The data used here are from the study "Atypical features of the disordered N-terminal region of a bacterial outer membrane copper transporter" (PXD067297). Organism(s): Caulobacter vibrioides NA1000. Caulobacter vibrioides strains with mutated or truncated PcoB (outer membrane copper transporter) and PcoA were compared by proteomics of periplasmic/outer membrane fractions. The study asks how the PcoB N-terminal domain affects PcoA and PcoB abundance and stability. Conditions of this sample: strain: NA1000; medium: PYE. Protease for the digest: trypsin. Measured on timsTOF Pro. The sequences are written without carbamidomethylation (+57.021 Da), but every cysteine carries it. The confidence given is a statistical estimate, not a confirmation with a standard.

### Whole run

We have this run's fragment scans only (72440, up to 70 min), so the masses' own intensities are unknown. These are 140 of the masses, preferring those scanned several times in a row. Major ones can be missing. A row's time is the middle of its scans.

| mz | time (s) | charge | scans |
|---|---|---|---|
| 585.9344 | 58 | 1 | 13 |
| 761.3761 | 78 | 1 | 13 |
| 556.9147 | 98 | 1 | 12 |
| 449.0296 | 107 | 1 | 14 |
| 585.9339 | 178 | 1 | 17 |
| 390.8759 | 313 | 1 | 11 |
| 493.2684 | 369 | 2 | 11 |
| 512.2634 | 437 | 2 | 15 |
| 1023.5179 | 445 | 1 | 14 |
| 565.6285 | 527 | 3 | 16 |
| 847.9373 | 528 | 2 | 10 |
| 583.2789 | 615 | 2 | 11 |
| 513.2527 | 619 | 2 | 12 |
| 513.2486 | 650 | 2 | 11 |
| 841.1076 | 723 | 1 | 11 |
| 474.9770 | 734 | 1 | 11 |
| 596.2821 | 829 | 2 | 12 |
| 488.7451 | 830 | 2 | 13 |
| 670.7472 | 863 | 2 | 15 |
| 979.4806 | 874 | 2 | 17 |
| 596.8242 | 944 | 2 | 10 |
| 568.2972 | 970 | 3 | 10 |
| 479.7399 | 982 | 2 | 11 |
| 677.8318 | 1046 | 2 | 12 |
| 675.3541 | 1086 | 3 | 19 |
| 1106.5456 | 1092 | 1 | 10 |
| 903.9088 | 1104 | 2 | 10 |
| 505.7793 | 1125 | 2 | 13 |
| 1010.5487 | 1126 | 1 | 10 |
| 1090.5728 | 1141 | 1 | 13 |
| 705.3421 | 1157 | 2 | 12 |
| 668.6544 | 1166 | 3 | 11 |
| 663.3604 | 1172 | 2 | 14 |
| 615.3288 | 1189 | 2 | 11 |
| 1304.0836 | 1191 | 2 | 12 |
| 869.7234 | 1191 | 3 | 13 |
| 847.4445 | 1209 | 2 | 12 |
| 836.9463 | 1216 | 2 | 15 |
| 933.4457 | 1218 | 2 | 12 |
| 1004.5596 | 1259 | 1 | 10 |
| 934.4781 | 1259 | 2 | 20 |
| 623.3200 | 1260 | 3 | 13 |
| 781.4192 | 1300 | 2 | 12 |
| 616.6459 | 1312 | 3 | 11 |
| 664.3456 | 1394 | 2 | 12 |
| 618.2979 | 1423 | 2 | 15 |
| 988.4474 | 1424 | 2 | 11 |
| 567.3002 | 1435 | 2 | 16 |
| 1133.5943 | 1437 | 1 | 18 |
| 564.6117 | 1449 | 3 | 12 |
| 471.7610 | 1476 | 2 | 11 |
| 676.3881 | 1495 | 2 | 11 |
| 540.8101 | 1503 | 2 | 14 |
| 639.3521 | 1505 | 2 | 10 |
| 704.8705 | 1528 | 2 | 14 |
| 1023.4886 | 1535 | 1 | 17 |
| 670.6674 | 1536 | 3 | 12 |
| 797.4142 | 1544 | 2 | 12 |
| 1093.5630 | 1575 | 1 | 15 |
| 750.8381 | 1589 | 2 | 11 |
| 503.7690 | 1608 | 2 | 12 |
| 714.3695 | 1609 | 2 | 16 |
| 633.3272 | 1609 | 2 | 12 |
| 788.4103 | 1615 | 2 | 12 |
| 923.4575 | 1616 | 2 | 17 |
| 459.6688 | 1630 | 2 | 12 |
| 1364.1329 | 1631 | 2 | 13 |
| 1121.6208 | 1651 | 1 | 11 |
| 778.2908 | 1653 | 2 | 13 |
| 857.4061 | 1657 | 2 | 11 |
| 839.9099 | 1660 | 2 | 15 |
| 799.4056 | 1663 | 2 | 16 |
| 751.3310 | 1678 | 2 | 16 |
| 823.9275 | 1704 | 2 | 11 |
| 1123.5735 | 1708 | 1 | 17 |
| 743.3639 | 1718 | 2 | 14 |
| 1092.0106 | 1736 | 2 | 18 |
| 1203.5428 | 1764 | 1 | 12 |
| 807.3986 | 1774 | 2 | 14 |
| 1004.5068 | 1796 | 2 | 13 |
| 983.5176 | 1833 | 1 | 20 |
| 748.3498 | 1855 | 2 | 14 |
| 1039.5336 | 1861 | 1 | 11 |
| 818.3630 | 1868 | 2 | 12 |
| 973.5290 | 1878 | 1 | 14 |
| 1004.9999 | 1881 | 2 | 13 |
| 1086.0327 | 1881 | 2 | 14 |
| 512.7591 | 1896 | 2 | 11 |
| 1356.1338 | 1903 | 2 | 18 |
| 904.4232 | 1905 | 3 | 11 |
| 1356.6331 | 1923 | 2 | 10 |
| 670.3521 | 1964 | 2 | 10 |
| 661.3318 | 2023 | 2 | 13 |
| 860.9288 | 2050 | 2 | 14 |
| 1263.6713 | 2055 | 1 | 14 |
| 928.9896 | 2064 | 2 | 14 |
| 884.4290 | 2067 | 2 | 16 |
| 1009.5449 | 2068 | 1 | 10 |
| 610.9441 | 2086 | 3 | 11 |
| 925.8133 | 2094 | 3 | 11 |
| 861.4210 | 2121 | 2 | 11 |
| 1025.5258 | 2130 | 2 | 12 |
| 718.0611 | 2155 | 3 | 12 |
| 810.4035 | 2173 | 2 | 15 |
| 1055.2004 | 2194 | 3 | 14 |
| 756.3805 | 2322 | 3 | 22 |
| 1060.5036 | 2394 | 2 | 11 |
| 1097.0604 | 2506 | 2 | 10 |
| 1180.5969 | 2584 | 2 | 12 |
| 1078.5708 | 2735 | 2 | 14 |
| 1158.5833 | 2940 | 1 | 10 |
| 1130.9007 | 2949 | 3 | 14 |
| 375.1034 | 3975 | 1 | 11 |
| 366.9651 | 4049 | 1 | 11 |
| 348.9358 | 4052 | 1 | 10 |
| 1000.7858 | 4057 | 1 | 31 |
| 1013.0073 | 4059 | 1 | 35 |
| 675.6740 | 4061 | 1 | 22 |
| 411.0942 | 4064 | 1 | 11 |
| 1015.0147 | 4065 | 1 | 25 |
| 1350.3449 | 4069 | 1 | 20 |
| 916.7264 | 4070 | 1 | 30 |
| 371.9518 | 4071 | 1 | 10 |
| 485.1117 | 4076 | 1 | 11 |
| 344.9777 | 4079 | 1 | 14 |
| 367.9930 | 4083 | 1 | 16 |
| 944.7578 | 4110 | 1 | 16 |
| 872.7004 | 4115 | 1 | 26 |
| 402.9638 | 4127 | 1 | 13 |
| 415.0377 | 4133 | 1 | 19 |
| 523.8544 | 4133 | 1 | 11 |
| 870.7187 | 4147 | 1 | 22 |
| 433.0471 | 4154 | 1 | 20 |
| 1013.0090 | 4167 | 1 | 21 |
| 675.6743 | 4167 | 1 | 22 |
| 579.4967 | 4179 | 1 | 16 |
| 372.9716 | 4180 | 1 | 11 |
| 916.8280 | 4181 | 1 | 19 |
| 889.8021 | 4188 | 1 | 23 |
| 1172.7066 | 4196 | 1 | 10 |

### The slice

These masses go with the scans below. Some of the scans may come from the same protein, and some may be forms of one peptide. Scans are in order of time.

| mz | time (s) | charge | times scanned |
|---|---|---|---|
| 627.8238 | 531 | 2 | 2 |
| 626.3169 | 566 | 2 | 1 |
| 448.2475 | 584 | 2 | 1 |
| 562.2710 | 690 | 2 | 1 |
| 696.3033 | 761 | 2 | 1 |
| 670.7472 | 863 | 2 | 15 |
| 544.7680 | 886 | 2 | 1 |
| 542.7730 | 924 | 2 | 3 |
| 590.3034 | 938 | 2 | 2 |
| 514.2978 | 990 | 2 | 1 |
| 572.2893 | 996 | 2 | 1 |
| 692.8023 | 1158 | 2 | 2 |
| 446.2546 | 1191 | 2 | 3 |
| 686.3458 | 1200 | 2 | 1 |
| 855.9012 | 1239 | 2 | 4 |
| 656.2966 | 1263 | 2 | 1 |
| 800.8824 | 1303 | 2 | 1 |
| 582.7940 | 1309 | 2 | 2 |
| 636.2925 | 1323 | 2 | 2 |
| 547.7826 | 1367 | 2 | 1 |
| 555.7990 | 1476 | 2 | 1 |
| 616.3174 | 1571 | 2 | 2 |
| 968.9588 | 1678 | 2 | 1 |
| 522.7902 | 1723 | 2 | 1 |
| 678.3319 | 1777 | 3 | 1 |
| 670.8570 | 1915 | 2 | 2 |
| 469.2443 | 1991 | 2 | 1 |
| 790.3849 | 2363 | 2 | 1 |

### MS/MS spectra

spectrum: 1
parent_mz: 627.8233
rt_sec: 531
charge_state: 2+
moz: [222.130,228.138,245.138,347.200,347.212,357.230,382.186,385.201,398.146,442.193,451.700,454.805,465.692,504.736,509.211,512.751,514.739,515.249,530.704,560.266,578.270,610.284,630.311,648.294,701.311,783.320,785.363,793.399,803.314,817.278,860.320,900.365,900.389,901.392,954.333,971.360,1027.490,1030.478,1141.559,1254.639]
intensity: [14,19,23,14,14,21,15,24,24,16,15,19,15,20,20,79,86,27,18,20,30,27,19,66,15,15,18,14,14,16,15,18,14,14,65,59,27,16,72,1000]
Proposed peptide: LLKDHGEDATR, 90%
From: Zinc metalloprotease (CCNA_00921, A0A0H3C6T5)
Ions assigned:
mz,ion
1254.64,precursor+
514.74,y(9)++
1141.56,y(10)+
648.29,y(6)+
785.36,y(7)+
900.39,y(8)+
901.39,y(8)+ isotope
347.20,y(3)+

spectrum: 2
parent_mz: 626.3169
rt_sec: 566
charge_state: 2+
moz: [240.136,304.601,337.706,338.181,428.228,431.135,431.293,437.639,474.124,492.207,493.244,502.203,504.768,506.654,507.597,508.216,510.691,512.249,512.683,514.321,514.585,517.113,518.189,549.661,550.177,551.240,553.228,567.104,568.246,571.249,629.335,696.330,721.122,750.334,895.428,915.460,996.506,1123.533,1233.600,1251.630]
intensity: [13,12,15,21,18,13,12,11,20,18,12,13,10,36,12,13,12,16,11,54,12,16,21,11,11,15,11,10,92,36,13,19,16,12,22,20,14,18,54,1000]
Proposed peptide: KEVQATQEYR, 90%
From: DUF4112 domain-containing protein (CCNA_02461, A0A0H3CAQ1)
Ions assigned:
mz,ion
1251.63,precursor+
895.43,y(7)+
338.18,y(2)+
696.33,y(5)+
1123.53,y(9)+
240.14,b(2)-H2O+
750.33,y(6)-NH3+

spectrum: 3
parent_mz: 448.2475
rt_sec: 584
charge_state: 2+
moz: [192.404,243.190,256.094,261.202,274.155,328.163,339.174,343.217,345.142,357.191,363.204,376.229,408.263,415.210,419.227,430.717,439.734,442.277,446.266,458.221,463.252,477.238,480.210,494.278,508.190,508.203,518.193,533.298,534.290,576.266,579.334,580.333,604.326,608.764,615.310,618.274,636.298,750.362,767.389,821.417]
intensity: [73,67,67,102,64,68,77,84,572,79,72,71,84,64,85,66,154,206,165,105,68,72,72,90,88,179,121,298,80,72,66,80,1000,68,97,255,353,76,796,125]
Proposed peptide: KYASADIK, 99%
From: Esterase lipase family protein FzeB (fzeB, A0A0H3CDE1)
Ions assigned:
mz,ion
604.33,y(6)+
767.39,y(7)+
345.14,internal ASAD
636.30,b(6)+
533.30,y(5)+
446.27,y(4)+
439.73,precursor-NH3++
750.36,y(7)-NH3+
363.20,b(3)+
274.16,b(2)-H2O+

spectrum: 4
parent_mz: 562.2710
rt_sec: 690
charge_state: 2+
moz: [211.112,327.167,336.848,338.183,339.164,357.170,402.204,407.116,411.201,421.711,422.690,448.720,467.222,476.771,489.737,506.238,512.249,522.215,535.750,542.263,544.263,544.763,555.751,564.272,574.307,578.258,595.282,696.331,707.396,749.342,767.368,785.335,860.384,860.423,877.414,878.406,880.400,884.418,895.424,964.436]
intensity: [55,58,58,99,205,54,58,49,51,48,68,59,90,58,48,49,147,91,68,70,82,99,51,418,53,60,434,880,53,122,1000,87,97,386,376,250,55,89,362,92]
Compared with scan 2, this peptide measures about 128.09 Da lighter. The peaks in common include scan 2's y(2)+, y(5)+ and y(7)+.
Proposed peptide: EVQATQEYR, 99%
From: DUF4112 domain-containing protein (CCNA_02461, A0A0H3CAQ1)
Ions assigned:
mz,ion
767.37,y(6)+
696.33,y(5)+
595.28,y(4)+
877.41,y(7)-H2O+
895.42,y(7)+
878.41,y(7)-NH3+
339.16,b(3)-H2O+
338.18,y(2)+
522.22,internal TQEY
467.22,y(3)+
578.26,y(4)-NH3+

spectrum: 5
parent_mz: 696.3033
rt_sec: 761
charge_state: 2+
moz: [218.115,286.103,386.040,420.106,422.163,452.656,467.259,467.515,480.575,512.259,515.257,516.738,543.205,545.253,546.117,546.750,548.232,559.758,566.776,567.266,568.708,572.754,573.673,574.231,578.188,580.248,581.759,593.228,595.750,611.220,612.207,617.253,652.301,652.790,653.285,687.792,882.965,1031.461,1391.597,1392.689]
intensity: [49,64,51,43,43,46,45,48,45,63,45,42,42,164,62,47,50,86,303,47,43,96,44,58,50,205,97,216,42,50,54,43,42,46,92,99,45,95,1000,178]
Proposed peptide: SSEGPYCVEHAR, 90%
From: Cell cycle regulatory protein GcrA (gcrA, A0A0H3C9J4)
Ions assigned:
mz,ion
1391.60,precursor+
687.79,precursor-NH3++
1031.46,y(8)+
286.10,b(3)-H2O+
512.26,y(4)+
652.79,y(11)++

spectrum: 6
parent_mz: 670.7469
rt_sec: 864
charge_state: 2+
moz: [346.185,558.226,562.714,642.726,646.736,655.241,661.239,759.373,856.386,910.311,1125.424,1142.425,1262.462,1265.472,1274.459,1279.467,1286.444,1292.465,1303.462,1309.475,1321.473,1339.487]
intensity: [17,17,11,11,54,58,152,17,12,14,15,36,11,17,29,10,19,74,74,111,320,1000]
Proposed peptide: none found

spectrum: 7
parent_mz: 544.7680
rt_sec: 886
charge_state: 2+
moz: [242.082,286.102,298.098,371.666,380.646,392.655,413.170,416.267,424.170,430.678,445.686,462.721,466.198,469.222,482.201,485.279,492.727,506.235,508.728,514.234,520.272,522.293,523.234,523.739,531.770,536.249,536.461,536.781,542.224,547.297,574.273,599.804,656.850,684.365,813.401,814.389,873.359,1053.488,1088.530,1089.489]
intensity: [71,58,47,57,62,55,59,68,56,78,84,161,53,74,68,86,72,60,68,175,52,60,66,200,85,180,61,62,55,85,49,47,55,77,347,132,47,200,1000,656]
Proposed peptide: FQEHMIQR, 98%
From: DUF2336 domain-containing protein (CCNA_02408, A0A0H3CC06)
Ions assigned:
mz,ion
1088.53,precursor+
813.40,y(6)+
536.25,precursor-NH3++
462.72,y(7)-NH3++
547.30,y(4)+
684.37,y(5)+
416.27,y(3)+

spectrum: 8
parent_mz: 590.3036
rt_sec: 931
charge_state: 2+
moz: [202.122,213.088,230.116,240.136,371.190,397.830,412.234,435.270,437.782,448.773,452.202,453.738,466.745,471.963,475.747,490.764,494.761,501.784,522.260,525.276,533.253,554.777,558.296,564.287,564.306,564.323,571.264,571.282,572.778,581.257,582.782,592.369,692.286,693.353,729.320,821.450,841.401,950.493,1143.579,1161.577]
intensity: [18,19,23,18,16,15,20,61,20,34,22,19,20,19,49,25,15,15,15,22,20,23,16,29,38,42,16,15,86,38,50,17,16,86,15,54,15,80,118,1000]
Proposed peptide: QTEKEEFLR, 99%
From: GTP pyrophosphokinase rsh (spoT, A0A0H3C9W6)
Ions assigned:
mz,ion
693.35,y(5)+
950.49,y(7)+
435.27,y(3)+
821.45,y(6)+
475.75,y(7)++
564.31,y(4)+
230.12,b(2)+
466.75,y(7)-H2O++
213.09,b(2)-NH3+
202.12,a(2)+

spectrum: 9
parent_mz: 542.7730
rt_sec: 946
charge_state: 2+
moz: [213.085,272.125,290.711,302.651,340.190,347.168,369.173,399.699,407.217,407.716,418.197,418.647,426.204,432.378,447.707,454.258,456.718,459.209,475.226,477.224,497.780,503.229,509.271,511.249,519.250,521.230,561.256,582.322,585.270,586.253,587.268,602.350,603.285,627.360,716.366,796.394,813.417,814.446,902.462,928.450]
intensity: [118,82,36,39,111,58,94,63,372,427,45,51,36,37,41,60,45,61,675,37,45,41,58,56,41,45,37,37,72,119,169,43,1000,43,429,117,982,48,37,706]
Proposed peptide: GVDPIQQGDR, 99%
From: Cell shape-determining protein MreC (mreC, B8H610)
Ions assigned:
mz,ion
603.29,y(5)+
813.42,y(7)+
928.45,y(8)+
475.23,y(4)+
716.37,y(6)+
407.22,y(7)++
586.25,y(5)-NH3+
796.39,y(7)-NH3+
369.17,b(4)+
272.13,b(3)+
585.27,y(5)-H2O+
347.17,y(3)+

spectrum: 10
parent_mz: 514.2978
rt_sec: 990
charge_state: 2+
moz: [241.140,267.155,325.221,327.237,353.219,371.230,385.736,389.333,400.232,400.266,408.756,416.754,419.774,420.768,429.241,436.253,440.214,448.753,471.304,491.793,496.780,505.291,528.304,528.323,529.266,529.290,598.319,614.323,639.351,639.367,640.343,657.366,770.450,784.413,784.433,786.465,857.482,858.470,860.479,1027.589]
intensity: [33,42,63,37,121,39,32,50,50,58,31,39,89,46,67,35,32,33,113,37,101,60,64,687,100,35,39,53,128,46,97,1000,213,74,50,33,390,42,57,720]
Proposed peptide: GLSIEGARPK, 99%
From: Aminopeptidase N (CCNA_03680, A0A0H3CCT8)
Ions assigned:
mz,ion
657.37,y(6)+
1027.59,precursor+
528.32,y(5)+
857.48,y(8)+
770.45,y(7)+
639.35,y(6)-H2O+
353.22,b(4)-H2O+
471.30,y(4)+
640.34,y(6)-NH3+
429.24,y(8)++
505.29,precursor-H2O++
400.27,y(3)+
784.43,b(8)+
371.23,b(4)+
385.74,y(7)++

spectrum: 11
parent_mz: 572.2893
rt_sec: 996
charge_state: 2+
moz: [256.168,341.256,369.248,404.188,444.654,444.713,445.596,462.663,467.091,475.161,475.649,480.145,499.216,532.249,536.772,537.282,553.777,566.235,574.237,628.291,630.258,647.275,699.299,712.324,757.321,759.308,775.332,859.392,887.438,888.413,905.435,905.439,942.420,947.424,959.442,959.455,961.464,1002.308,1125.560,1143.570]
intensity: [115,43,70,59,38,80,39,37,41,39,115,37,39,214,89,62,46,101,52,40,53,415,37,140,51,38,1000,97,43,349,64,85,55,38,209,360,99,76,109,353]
Proposed peptide: ALALQDQNDR, 99%
From: Cell shape-determining protein MreC (mreC, B8H610)
Ions assigned:
mz,ion
775.33,y(6)+
647.28,y(5)+
959.46,y(8)+
1143.57,precursor+
888.41,y(7)+
532.25,y(4)+
256.17,b(3)+
536.77,y(9)++
444.71,y(7)++
369.25,b(4)+
404.19,y(3)+
942.42,y(8)-NH3+
630.26,y(5)-NH3+
757.32,y(6)-H2O+
341.26,a(4)+

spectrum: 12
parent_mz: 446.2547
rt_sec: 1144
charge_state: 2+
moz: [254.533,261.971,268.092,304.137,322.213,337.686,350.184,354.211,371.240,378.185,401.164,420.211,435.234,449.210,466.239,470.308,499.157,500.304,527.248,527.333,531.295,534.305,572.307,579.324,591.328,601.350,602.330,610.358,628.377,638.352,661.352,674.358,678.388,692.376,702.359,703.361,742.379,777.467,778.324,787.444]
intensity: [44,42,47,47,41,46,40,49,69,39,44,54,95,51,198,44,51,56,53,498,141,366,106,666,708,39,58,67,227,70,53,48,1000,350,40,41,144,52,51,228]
Proposed peptide: NVVLYQR, 95%
From: Aminopeptidase N (CCNA_03680, A0A0H3CCT8)
Ions assigned:
mz,ion
678.39,y(5)+
579.32,y(4)+
466.24,y(3)+
572.31,b(5)-NH3+
777.47,y(6)+
449.21,y(3)-NH3+

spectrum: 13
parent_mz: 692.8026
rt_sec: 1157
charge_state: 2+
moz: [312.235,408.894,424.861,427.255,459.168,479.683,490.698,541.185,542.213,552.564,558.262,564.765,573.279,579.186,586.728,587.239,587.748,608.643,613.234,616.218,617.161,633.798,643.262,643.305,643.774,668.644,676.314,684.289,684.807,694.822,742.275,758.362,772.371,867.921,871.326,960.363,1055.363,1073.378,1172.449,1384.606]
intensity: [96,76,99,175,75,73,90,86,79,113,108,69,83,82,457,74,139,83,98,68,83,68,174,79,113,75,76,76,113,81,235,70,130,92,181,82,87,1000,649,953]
Proposed peptide: VIVDSEEDCYR, 99%
From: GTP pyrophosphokinase rsh (spoT, A0A0H3C9W6)
Ions assigned:
mz,ion
1073.38,y(8)+
1384.61,precursor+
1172.45,y(9)+
586.73,y(9)++
742.28,y(5)+
871.33,y(6)+
427.26,b(4)+
643.26,y(10)++
772.37,b(7)+
613.23,y(4)+
1055.36,y(8)-H2O+
684.29,precursor-NH3++
479.68,y(7)++

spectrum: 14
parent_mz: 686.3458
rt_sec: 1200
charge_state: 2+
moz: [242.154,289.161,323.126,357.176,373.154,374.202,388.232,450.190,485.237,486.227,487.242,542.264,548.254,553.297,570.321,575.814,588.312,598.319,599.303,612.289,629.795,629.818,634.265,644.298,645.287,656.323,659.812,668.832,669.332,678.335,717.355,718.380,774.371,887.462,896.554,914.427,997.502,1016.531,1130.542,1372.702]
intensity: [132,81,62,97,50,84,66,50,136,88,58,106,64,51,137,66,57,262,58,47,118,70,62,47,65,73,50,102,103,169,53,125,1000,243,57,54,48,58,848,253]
Proposed peptide: LQDQIGEEAVNR, 99%
From: Aminopeptidase N (CCNA_03680, A0A0H3CCT8)
Ions assigned:
mz,ion
774.37,y(7)+
1130.54,y(10)+
598.32,b(5)+
887.46,y(8)+
570.32,a(5)+
485.24,b(4)+
242.15,b(2)+
629.80,y(11)++
357.18,b(3)+
289.16,y(2)+
388.23,y(3)+
588.31,y(5)+
717.36,y(6)+
997.50,y(9)-H2O+

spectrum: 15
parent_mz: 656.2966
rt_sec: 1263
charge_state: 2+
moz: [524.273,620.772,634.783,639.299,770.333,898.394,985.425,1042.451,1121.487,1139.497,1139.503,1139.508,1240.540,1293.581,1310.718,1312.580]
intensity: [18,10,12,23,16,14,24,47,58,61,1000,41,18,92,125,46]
Proposed peptide: ATPGSQMDETFK, 99%
From: Protoporphyrinogen IX oxidase (CCNA_03877, A0A0H3CCQ1)
Ions assigned:
mz,ion
1139.50,y(10)+
1121.49,y(10)-H2O+
1042.45,y(9)+
985.43,y(8)+
639.30,y(5)+
1240.54,y(11)+
524.27,y(4)+
770.33,y(6)+
898.39,y(7)+
620.77,y(11)++

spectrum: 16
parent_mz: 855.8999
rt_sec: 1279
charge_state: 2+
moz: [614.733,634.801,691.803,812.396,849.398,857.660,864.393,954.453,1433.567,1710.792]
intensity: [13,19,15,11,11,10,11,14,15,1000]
Proposed peptide: TNIDGEKWQAEYEK, 60%
From: Aminopeptidase N (CCNA_03680, A0A0H3CCT8), if the peptide is right
Ions assigned:
mz,ion
1710.79,precursor+
691.80,y(11)++

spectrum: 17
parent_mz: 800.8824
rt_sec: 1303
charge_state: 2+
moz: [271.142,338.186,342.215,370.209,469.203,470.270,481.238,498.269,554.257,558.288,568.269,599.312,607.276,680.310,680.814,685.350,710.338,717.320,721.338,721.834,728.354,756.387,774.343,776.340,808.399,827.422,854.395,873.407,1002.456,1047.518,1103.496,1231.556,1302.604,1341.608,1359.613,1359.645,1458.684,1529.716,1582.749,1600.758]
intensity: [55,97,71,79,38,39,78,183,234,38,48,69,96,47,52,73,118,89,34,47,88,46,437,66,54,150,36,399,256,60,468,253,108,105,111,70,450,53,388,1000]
Proposed peptide: AAVGAQTEVGYSEYR, 99%
From: Lipoprotein (CCNA_01344, A0A0H3C7V0)
Ions assigned:
mz,ion
1600.76,precursor+
1103.50,y(9)+
1458.68,y(13)+
774.34,y(6)+
873.41,y(7)+
1002.46,y(8)+
1231.56,y(10)+
554.26,y(4)+
498.27,b(6)+
827.42,b(9)+
710.34,b(8)-H2O+
1359.61,y(12)+
1302.60,y(11)+
1341.61,y(12)-H2O+
338.19,y(2)+
607.28,y(10)-H2O++
717.32,y(5)+
728.35,b(8)+
370.21,b(5)+
481.24,b(6)-NH3+
342.22,a(5)+
599.31,b(7)+
1047.52,b(11)+
1529.72,y(14)+
680.81,y(12)++ isotope
680.31,y(12)++
721.83,y(13)-NH3++ isotope
470.27,a(6)+
721.34,y(13)-NH3++

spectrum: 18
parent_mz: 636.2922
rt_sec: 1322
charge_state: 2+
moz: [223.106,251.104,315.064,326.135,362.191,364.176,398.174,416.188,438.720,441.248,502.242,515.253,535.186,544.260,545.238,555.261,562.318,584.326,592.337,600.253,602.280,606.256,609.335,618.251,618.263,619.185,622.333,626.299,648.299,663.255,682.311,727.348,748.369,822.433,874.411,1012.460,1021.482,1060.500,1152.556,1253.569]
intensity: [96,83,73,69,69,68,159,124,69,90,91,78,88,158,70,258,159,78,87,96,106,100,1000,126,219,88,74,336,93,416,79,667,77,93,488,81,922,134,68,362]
Proposed peptide: SYFFTAHENR, 99%
From: Cell shape-determining protein MreC (mreC, B8H610)
Ions assigned:
mz,ion
1021.48,y(8)+
727.35,y(6)+
874.41,y(7)+
626.30,y(5)+
555.26,y(4)+
398.17,b(3)+
223.11,a(2)+
502.24,y(8)-H2O++
251.10,b(2)+
545.24,b(4)+
364.18,y(6)++

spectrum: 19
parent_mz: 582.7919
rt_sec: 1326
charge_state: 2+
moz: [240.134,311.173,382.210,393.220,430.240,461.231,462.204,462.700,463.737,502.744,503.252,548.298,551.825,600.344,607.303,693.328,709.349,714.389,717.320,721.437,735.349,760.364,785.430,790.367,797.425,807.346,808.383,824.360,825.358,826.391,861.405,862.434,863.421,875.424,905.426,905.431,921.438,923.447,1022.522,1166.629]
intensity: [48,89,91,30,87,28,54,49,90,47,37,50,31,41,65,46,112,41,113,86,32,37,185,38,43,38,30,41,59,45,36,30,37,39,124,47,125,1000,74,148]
Proposed peptide: FGVM(+15.99)NAVPASR, 90%
From: Esterase lipase family protein FzeB (fzeB, A0A0H3CDE1)
Ions assigned:
mz,ion
430.24,y(4)+
797.43,y(8)-CH4SO+
600.34,y(6)+
714.39,y(7)+
735.35,b(7)+

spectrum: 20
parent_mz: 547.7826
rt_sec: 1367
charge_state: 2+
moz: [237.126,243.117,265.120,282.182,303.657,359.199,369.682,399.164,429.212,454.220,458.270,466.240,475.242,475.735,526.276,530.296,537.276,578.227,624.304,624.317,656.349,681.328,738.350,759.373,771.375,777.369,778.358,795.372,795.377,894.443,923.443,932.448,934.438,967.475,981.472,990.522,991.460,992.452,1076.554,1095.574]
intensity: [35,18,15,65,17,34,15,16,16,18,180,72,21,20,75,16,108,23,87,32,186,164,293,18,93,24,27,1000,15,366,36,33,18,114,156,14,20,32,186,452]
Proposed peptide: LSVGGGSASFGR, 99%
From: Lipoprotein (CCNA_01344, A0A0H3C7V0)
Ions assigned:
mz,ion
894.44,y(10)+
738.35,y(8)+
681.33,y(7)+
981.47,y(11)+
537.28,y(5)+
624.30,y(6)+
466.24,y(4)+
282.18,b(3)-H2O+
777.37,y(9)-H2O+
303.66,y(6)-H2O++
369.68,y(8)++
795.38,y(9)+

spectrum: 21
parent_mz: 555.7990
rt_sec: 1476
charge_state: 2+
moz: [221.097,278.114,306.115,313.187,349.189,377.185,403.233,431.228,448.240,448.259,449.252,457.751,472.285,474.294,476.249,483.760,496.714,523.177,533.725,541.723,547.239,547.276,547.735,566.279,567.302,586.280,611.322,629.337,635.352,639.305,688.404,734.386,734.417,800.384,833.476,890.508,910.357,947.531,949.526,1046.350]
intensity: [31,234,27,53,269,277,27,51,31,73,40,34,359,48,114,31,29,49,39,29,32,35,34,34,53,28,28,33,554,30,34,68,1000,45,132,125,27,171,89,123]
Proposed peptide: YGGVVYPVTR, 99%
From: Aminopeptidase N (CCNA_03680, A0A0H3CCT8)
Ions assigned:
mz,ion
734.42,y(6)+
635.35,y(5)+
472.29,y(4)+
377.19,b(4)+
349.19,a(4)+
278.11,b(3)+
947.53,y(9)+
833.48,y(7)+
890.51,y(8)+
476.25,b(5)+
313.19,internal GGVV
639.31,b(6)+
611.32,a(6)+

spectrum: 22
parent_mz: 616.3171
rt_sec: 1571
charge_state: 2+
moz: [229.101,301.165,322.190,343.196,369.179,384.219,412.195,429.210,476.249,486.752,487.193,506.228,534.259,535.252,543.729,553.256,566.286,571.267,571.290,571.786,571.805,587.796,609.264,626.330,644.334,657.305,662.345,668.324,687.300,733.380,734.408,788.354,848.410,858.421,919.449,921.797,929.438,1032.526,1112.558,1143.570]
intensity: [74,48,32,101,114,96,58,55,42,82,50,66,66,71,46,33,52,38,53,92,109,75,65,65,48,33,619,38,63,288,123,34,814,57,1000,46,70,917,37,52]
Proposed peptide: AQIADAPAEAFK, 90%
From: Esterase lipase Family protein (CCNA_00388, A0A0H3C6Q2)
Ions assigned:
mz,ion
919.45,y(9)+
1032.53,y(10)+
848.41,y(8)+
662.35,y(6)+
733.38,y(7)+
384.22,b(4)+
571.79,y(11)-H2O++
1143.57,y(11)-NH3+
644.33,y(6)-H2O+
476.25,y(4)-H2O+
553.26,b(6)-NH3+

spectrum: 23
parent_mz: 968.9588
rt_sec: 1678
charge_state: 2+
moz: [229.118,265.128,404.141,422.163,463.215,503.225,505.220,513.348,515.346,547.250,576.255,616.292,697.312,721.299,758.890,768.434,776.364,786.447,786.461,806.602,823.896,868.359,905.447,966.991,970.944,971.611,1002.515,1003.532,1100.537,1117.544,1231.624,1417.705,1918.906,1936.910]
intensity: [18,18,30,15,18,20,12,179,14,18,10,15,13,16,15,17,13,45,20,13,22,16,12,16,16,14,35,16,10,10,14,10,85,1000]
Proposed peptide: EYEVADIDSETGDPIKR, 90%
From: Cytochrome c1 (CCNA_00507, A0A0H3C704)
Ions assigned:
mz,ion
1936.91,precursor+
513.35,y(4)+
786.45,y(7)+
1002.52,y(9)+
404.14,b(3)-H2O+
768.43,y(7)-H2O+
1117.54,y(10)+

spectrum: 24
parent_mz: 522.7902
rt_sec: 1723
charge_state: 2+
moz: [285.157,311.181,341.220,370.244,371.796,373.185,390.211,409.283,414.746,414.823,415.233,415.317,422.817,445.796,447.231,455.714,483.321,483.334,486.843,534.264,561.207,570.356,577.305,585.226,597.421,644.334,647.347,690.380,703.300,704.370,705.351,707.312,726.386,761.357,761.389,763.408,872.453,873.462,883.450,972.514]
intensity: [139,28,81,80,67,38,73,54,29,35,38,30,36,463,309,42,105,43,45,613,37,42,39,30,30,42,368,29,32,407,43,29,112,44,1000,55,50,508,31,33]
Proposed peptide: GLLGGLSGGASR, 99%
From: HerA helicase-related ATPase (CCNA_00088, A0A0H3C2P9)
Ions assigned:
mz,ion
761.39,y(9)+
534.26,y(6)+
704.37,y(8)+
647.35,y(7)+
447.23,y(5)+
341.22,b(4)+
390.21,y(4)+
373.19,y(4)-NH3+

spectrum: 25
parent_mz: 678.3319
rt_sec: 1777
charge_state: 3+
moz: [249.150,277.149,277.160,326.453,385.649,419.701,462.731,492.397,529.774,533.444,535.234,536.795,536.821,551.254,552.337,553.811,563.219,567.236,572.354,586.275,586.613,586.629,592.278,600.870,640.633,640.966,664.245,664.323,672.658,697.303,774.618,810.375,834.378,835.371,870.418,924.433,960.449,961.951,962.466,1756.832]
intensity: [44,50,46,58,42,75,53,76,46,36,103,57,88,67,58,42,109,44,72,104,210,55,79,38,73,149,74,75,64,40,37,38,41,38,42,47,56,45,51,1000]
Proposed peptide: IYPNNAHYLIDEPNTMK, 90%
From: Esterase lipase family protein FzeB (fzeB, A0A0H3CDE1)
Ions assigned:
mz,ion
1756.83,y(15)+
640.97,y(16)+++ isotope
640.63,y(16)+++
672.66,precursor-NH3+++
960.45,y(16)++
277.16,b(2)+
870.42,y(15)-NH3++
834.38,y(7)+
697.30,internal PNNAHY
810.38,b(7)+

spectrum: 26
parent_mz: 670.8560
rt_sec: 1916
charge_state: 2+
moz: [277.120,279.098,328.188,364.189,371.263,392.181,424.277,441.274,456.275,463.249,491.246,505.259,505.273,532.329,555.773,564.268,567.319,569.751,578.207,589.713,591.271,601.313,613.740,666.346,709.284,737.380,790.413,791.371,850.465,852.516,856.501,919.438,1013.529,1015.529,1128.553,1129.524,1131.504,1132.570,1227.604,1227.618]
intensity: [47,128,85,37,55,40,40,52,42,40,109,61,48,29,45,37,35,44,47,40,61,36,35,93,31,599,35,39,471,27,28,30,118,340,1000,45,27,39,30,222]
Proposed peptide: IVDYLADEFKK, 99%
From: Chaperone protein DnaK (dnaK, P20442)
Ions assigned:
mz,ion
1128.55,y(9)+
737.38,y(6)+
850.47,y(7)+
1227.62,y(10)+
279.10,internal DY
1013.53,y(8)+
491.25,b(4)+
666.35,y(5)+
328.19,b(3)+
555.77,y(9)-H2O++
392.18,internal DYL
919.44,b(8)+

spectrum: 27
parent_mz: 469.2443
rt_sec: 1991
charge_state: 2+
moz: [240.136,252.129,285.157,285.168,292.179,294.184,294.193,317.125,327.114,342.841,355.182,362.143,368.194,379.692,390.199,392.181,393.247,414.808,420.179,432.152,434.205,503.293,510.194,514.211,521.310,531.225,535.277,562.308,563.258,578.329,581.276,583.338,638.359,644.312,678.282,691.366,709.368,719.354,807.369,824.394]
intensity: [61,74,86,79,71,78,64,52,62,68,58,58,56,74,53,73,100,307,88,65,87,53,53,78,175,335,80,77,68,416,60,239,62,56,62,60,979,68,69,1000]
Proposed peptide: LDMGQVFK, 99%
From: Aminopeptidase N (CCNA_03680, A0A0H3CCT8)
Ions assigned:
mz,ion
824.39,y(7)+
709.37,y(6)+
578.33,y(5)+
521.31,y(4)+
393.25,y(3)+
285.16,internal GQV
294.18,y(2)+
807.37,y(7)-NH3+
432.15,internal DMGQ
355.18,y(6)++
644.31,b(6)+
503.29,y(4)-H2O+
317.13,internal MGQ

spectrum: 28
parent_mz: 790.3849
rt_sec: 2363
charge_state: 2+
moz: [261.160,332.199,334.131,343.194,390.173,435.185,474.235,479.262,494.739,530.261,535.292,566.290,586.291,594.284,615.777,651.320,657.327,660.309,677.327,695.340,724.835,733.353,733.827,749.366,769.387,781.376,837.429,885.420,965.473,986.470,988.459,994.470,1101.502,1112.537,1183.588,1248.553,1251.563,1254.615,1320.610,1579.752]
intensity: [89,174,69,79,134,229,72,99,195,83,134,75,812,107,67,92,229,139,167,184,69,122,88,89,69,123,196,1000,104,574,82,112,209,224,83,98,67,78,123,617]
Proposed peptide: IFAFDTPMAPGEQR, 99%
From: Aminopeptidase N (CCNA_03680, A0A0H3CCT8)
Ions assigned:
mz,ion
885.42,y(8)+
586.29,y(5)+
1579.75,precursor+
986.47,y(9)+
435.19,internal AFDT
657.33,y(6)+
1101.50,y(10)+
695.34,b(6)+
332.20,b(3)+
677.33,b(6)-H2O+
660.31,y(12)++
781.38,precursor-H2O++
994.47,b(9)+
594.28,b(5)+
479.26,b(4)+
1248.55,y(11)+
261.16,b(2)+
733.83,y(13)++
724.84,y(13)-H2O++
615.78,y(11)-H2O++

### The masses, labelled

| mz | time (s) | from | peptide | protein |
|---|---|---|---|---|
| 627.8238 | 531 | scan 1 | LLKDHGEDATR | Zinc metalloprotease (A0A0H3C6T5) |
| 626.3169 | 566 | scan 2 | KEVQATQEYR | DUF4112 domain-containing protein (A0A0H3CAQ1) |
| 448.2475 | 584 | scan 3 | KYASADIK | fzeB |
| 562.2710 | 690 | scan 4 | EVQATQEYR | DUF4112 domain-containing protein (A0A0H3CAQ1) |
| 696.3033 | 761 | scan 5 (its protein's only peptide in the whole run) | SSEGPYCVEHAR | gcrA (rests on one peptide) |
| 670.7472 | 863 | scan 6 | no label | - |
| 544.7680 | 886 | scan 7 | FQEHMIQR | DUF2336 domain-containing protein (A0A0H3CC06) |
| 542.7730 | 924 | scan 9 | GVDPIQQGDR | mreC |
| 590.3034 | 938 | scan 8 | QTEKEEFLR | spoT |
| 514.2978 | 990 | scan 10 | GLSIEGARPK | Aminopeptidase N (A0A0H3CCT8) |
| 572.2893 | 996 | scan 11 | ALALQDQNDR | mreC |
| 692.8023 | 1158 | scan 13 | VIVDSEEDCYR | spoT |
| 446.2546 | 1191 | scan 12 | NVVLYQR | Aminopeptidase N (A0A0H3CCT8) |
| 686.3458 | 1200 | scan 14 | LQDQIGEEAVNR | Aminopeptidase N (A0A0H3CCT8) |
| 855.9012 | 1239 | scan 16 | TNIDGEKWQAEYEK (uncertain) | Aminopeptidase N (A0A0H3CCT8), if the peptide is right |
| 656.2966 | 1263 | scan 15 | ATPGSQMDETFK | Protoporphyrinogen IX oxidase (A0A0H3CCQ1) |
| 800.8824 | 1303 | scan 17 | AAVGAQTEVGYSEYR | Lipoprotein (A0A0H3C7V0) |
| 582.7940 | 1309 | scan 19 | FGVM(+15.99)NAVPASR | fzeB |
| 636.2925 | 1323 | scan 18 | SYFFTAHENR | mreC |
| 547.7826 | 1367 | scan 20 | LSVGGGSASFGR | Lipoprotein (A0A0H3C7V0) |
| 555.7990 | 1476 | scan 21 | YGGVVYPVTR | Aminopeptidase N (A0A0H3CCT8) |
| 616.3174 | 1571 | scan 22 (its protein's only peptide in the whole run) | AQIADAPAEAFK | Esterase lipase Family protein (A0A0H3C6Q2) (rests on one peptide) |
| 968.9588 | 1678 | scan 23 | EYEVADIDSETGDPIKR | Cytochrome c1 (A0A0H3C704) |
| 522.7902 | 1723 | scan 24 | GLLGGLSGGASR | HerA helicase-related ATPase (A0A0H3C2P9) |
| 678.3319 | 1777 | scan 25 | IYPNNAHYLIDEPNTMK | fzeB |
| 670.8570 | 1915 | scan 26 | IVDYLADEFKK | dnaK |
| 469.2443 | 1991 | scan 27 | LDMGQVFK | Aminopeptidase N (A0A0H3CCT8) |
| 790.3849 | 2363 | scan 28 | IFAFDTPMAPGEQR | Aminopeptidase N (A0A0H3CCT8) |

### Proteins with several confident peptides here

- Scans 2 and 4: 2 peptides of DUF4112 domain-containing protein (CCNA_02461, A0A0H3CAQ1). These scans cover residues 126-135 of its 154 residues.
- Scans 3, 19 and 25: 3 peptides of Esterase lipase family protein FzeB (fzeB, A0A0H3CDE1). These scans cover residues 148-158 and 221-245 of its 438 residues.
- Scans 8 and 13: 2 peptides of GTP pyrophosphokinase rsh (spoT, A0A0H3C9W6). These scans cover residues 285-295 and 502-510 of its 742 residues.
- Scans 9, 11 and 18: 3 peptides of Cell shape-determining protein MreC (mreC, B8H610). These scans cover residues 81-90, 106-115 and 221-230 of its 346 residues.
- Scans 10, 12, 14, 21, 27 and 28: 6 peptides of Aminopeptidase N (CCNA_03680, A0A0H3CCT8). These scans cover residues 312-319, 347-356, 671-680, 690-703, 1024-1035 and 1146-1152 of its 1195 residues. Scan 16 may belong here too.
- Scans 17 and 20: 2 peptides of Lipoprotein (CCNA_01344, A0A0H3C7V0). These scans cover residues 38-52 and 111-122 of its 178 residues.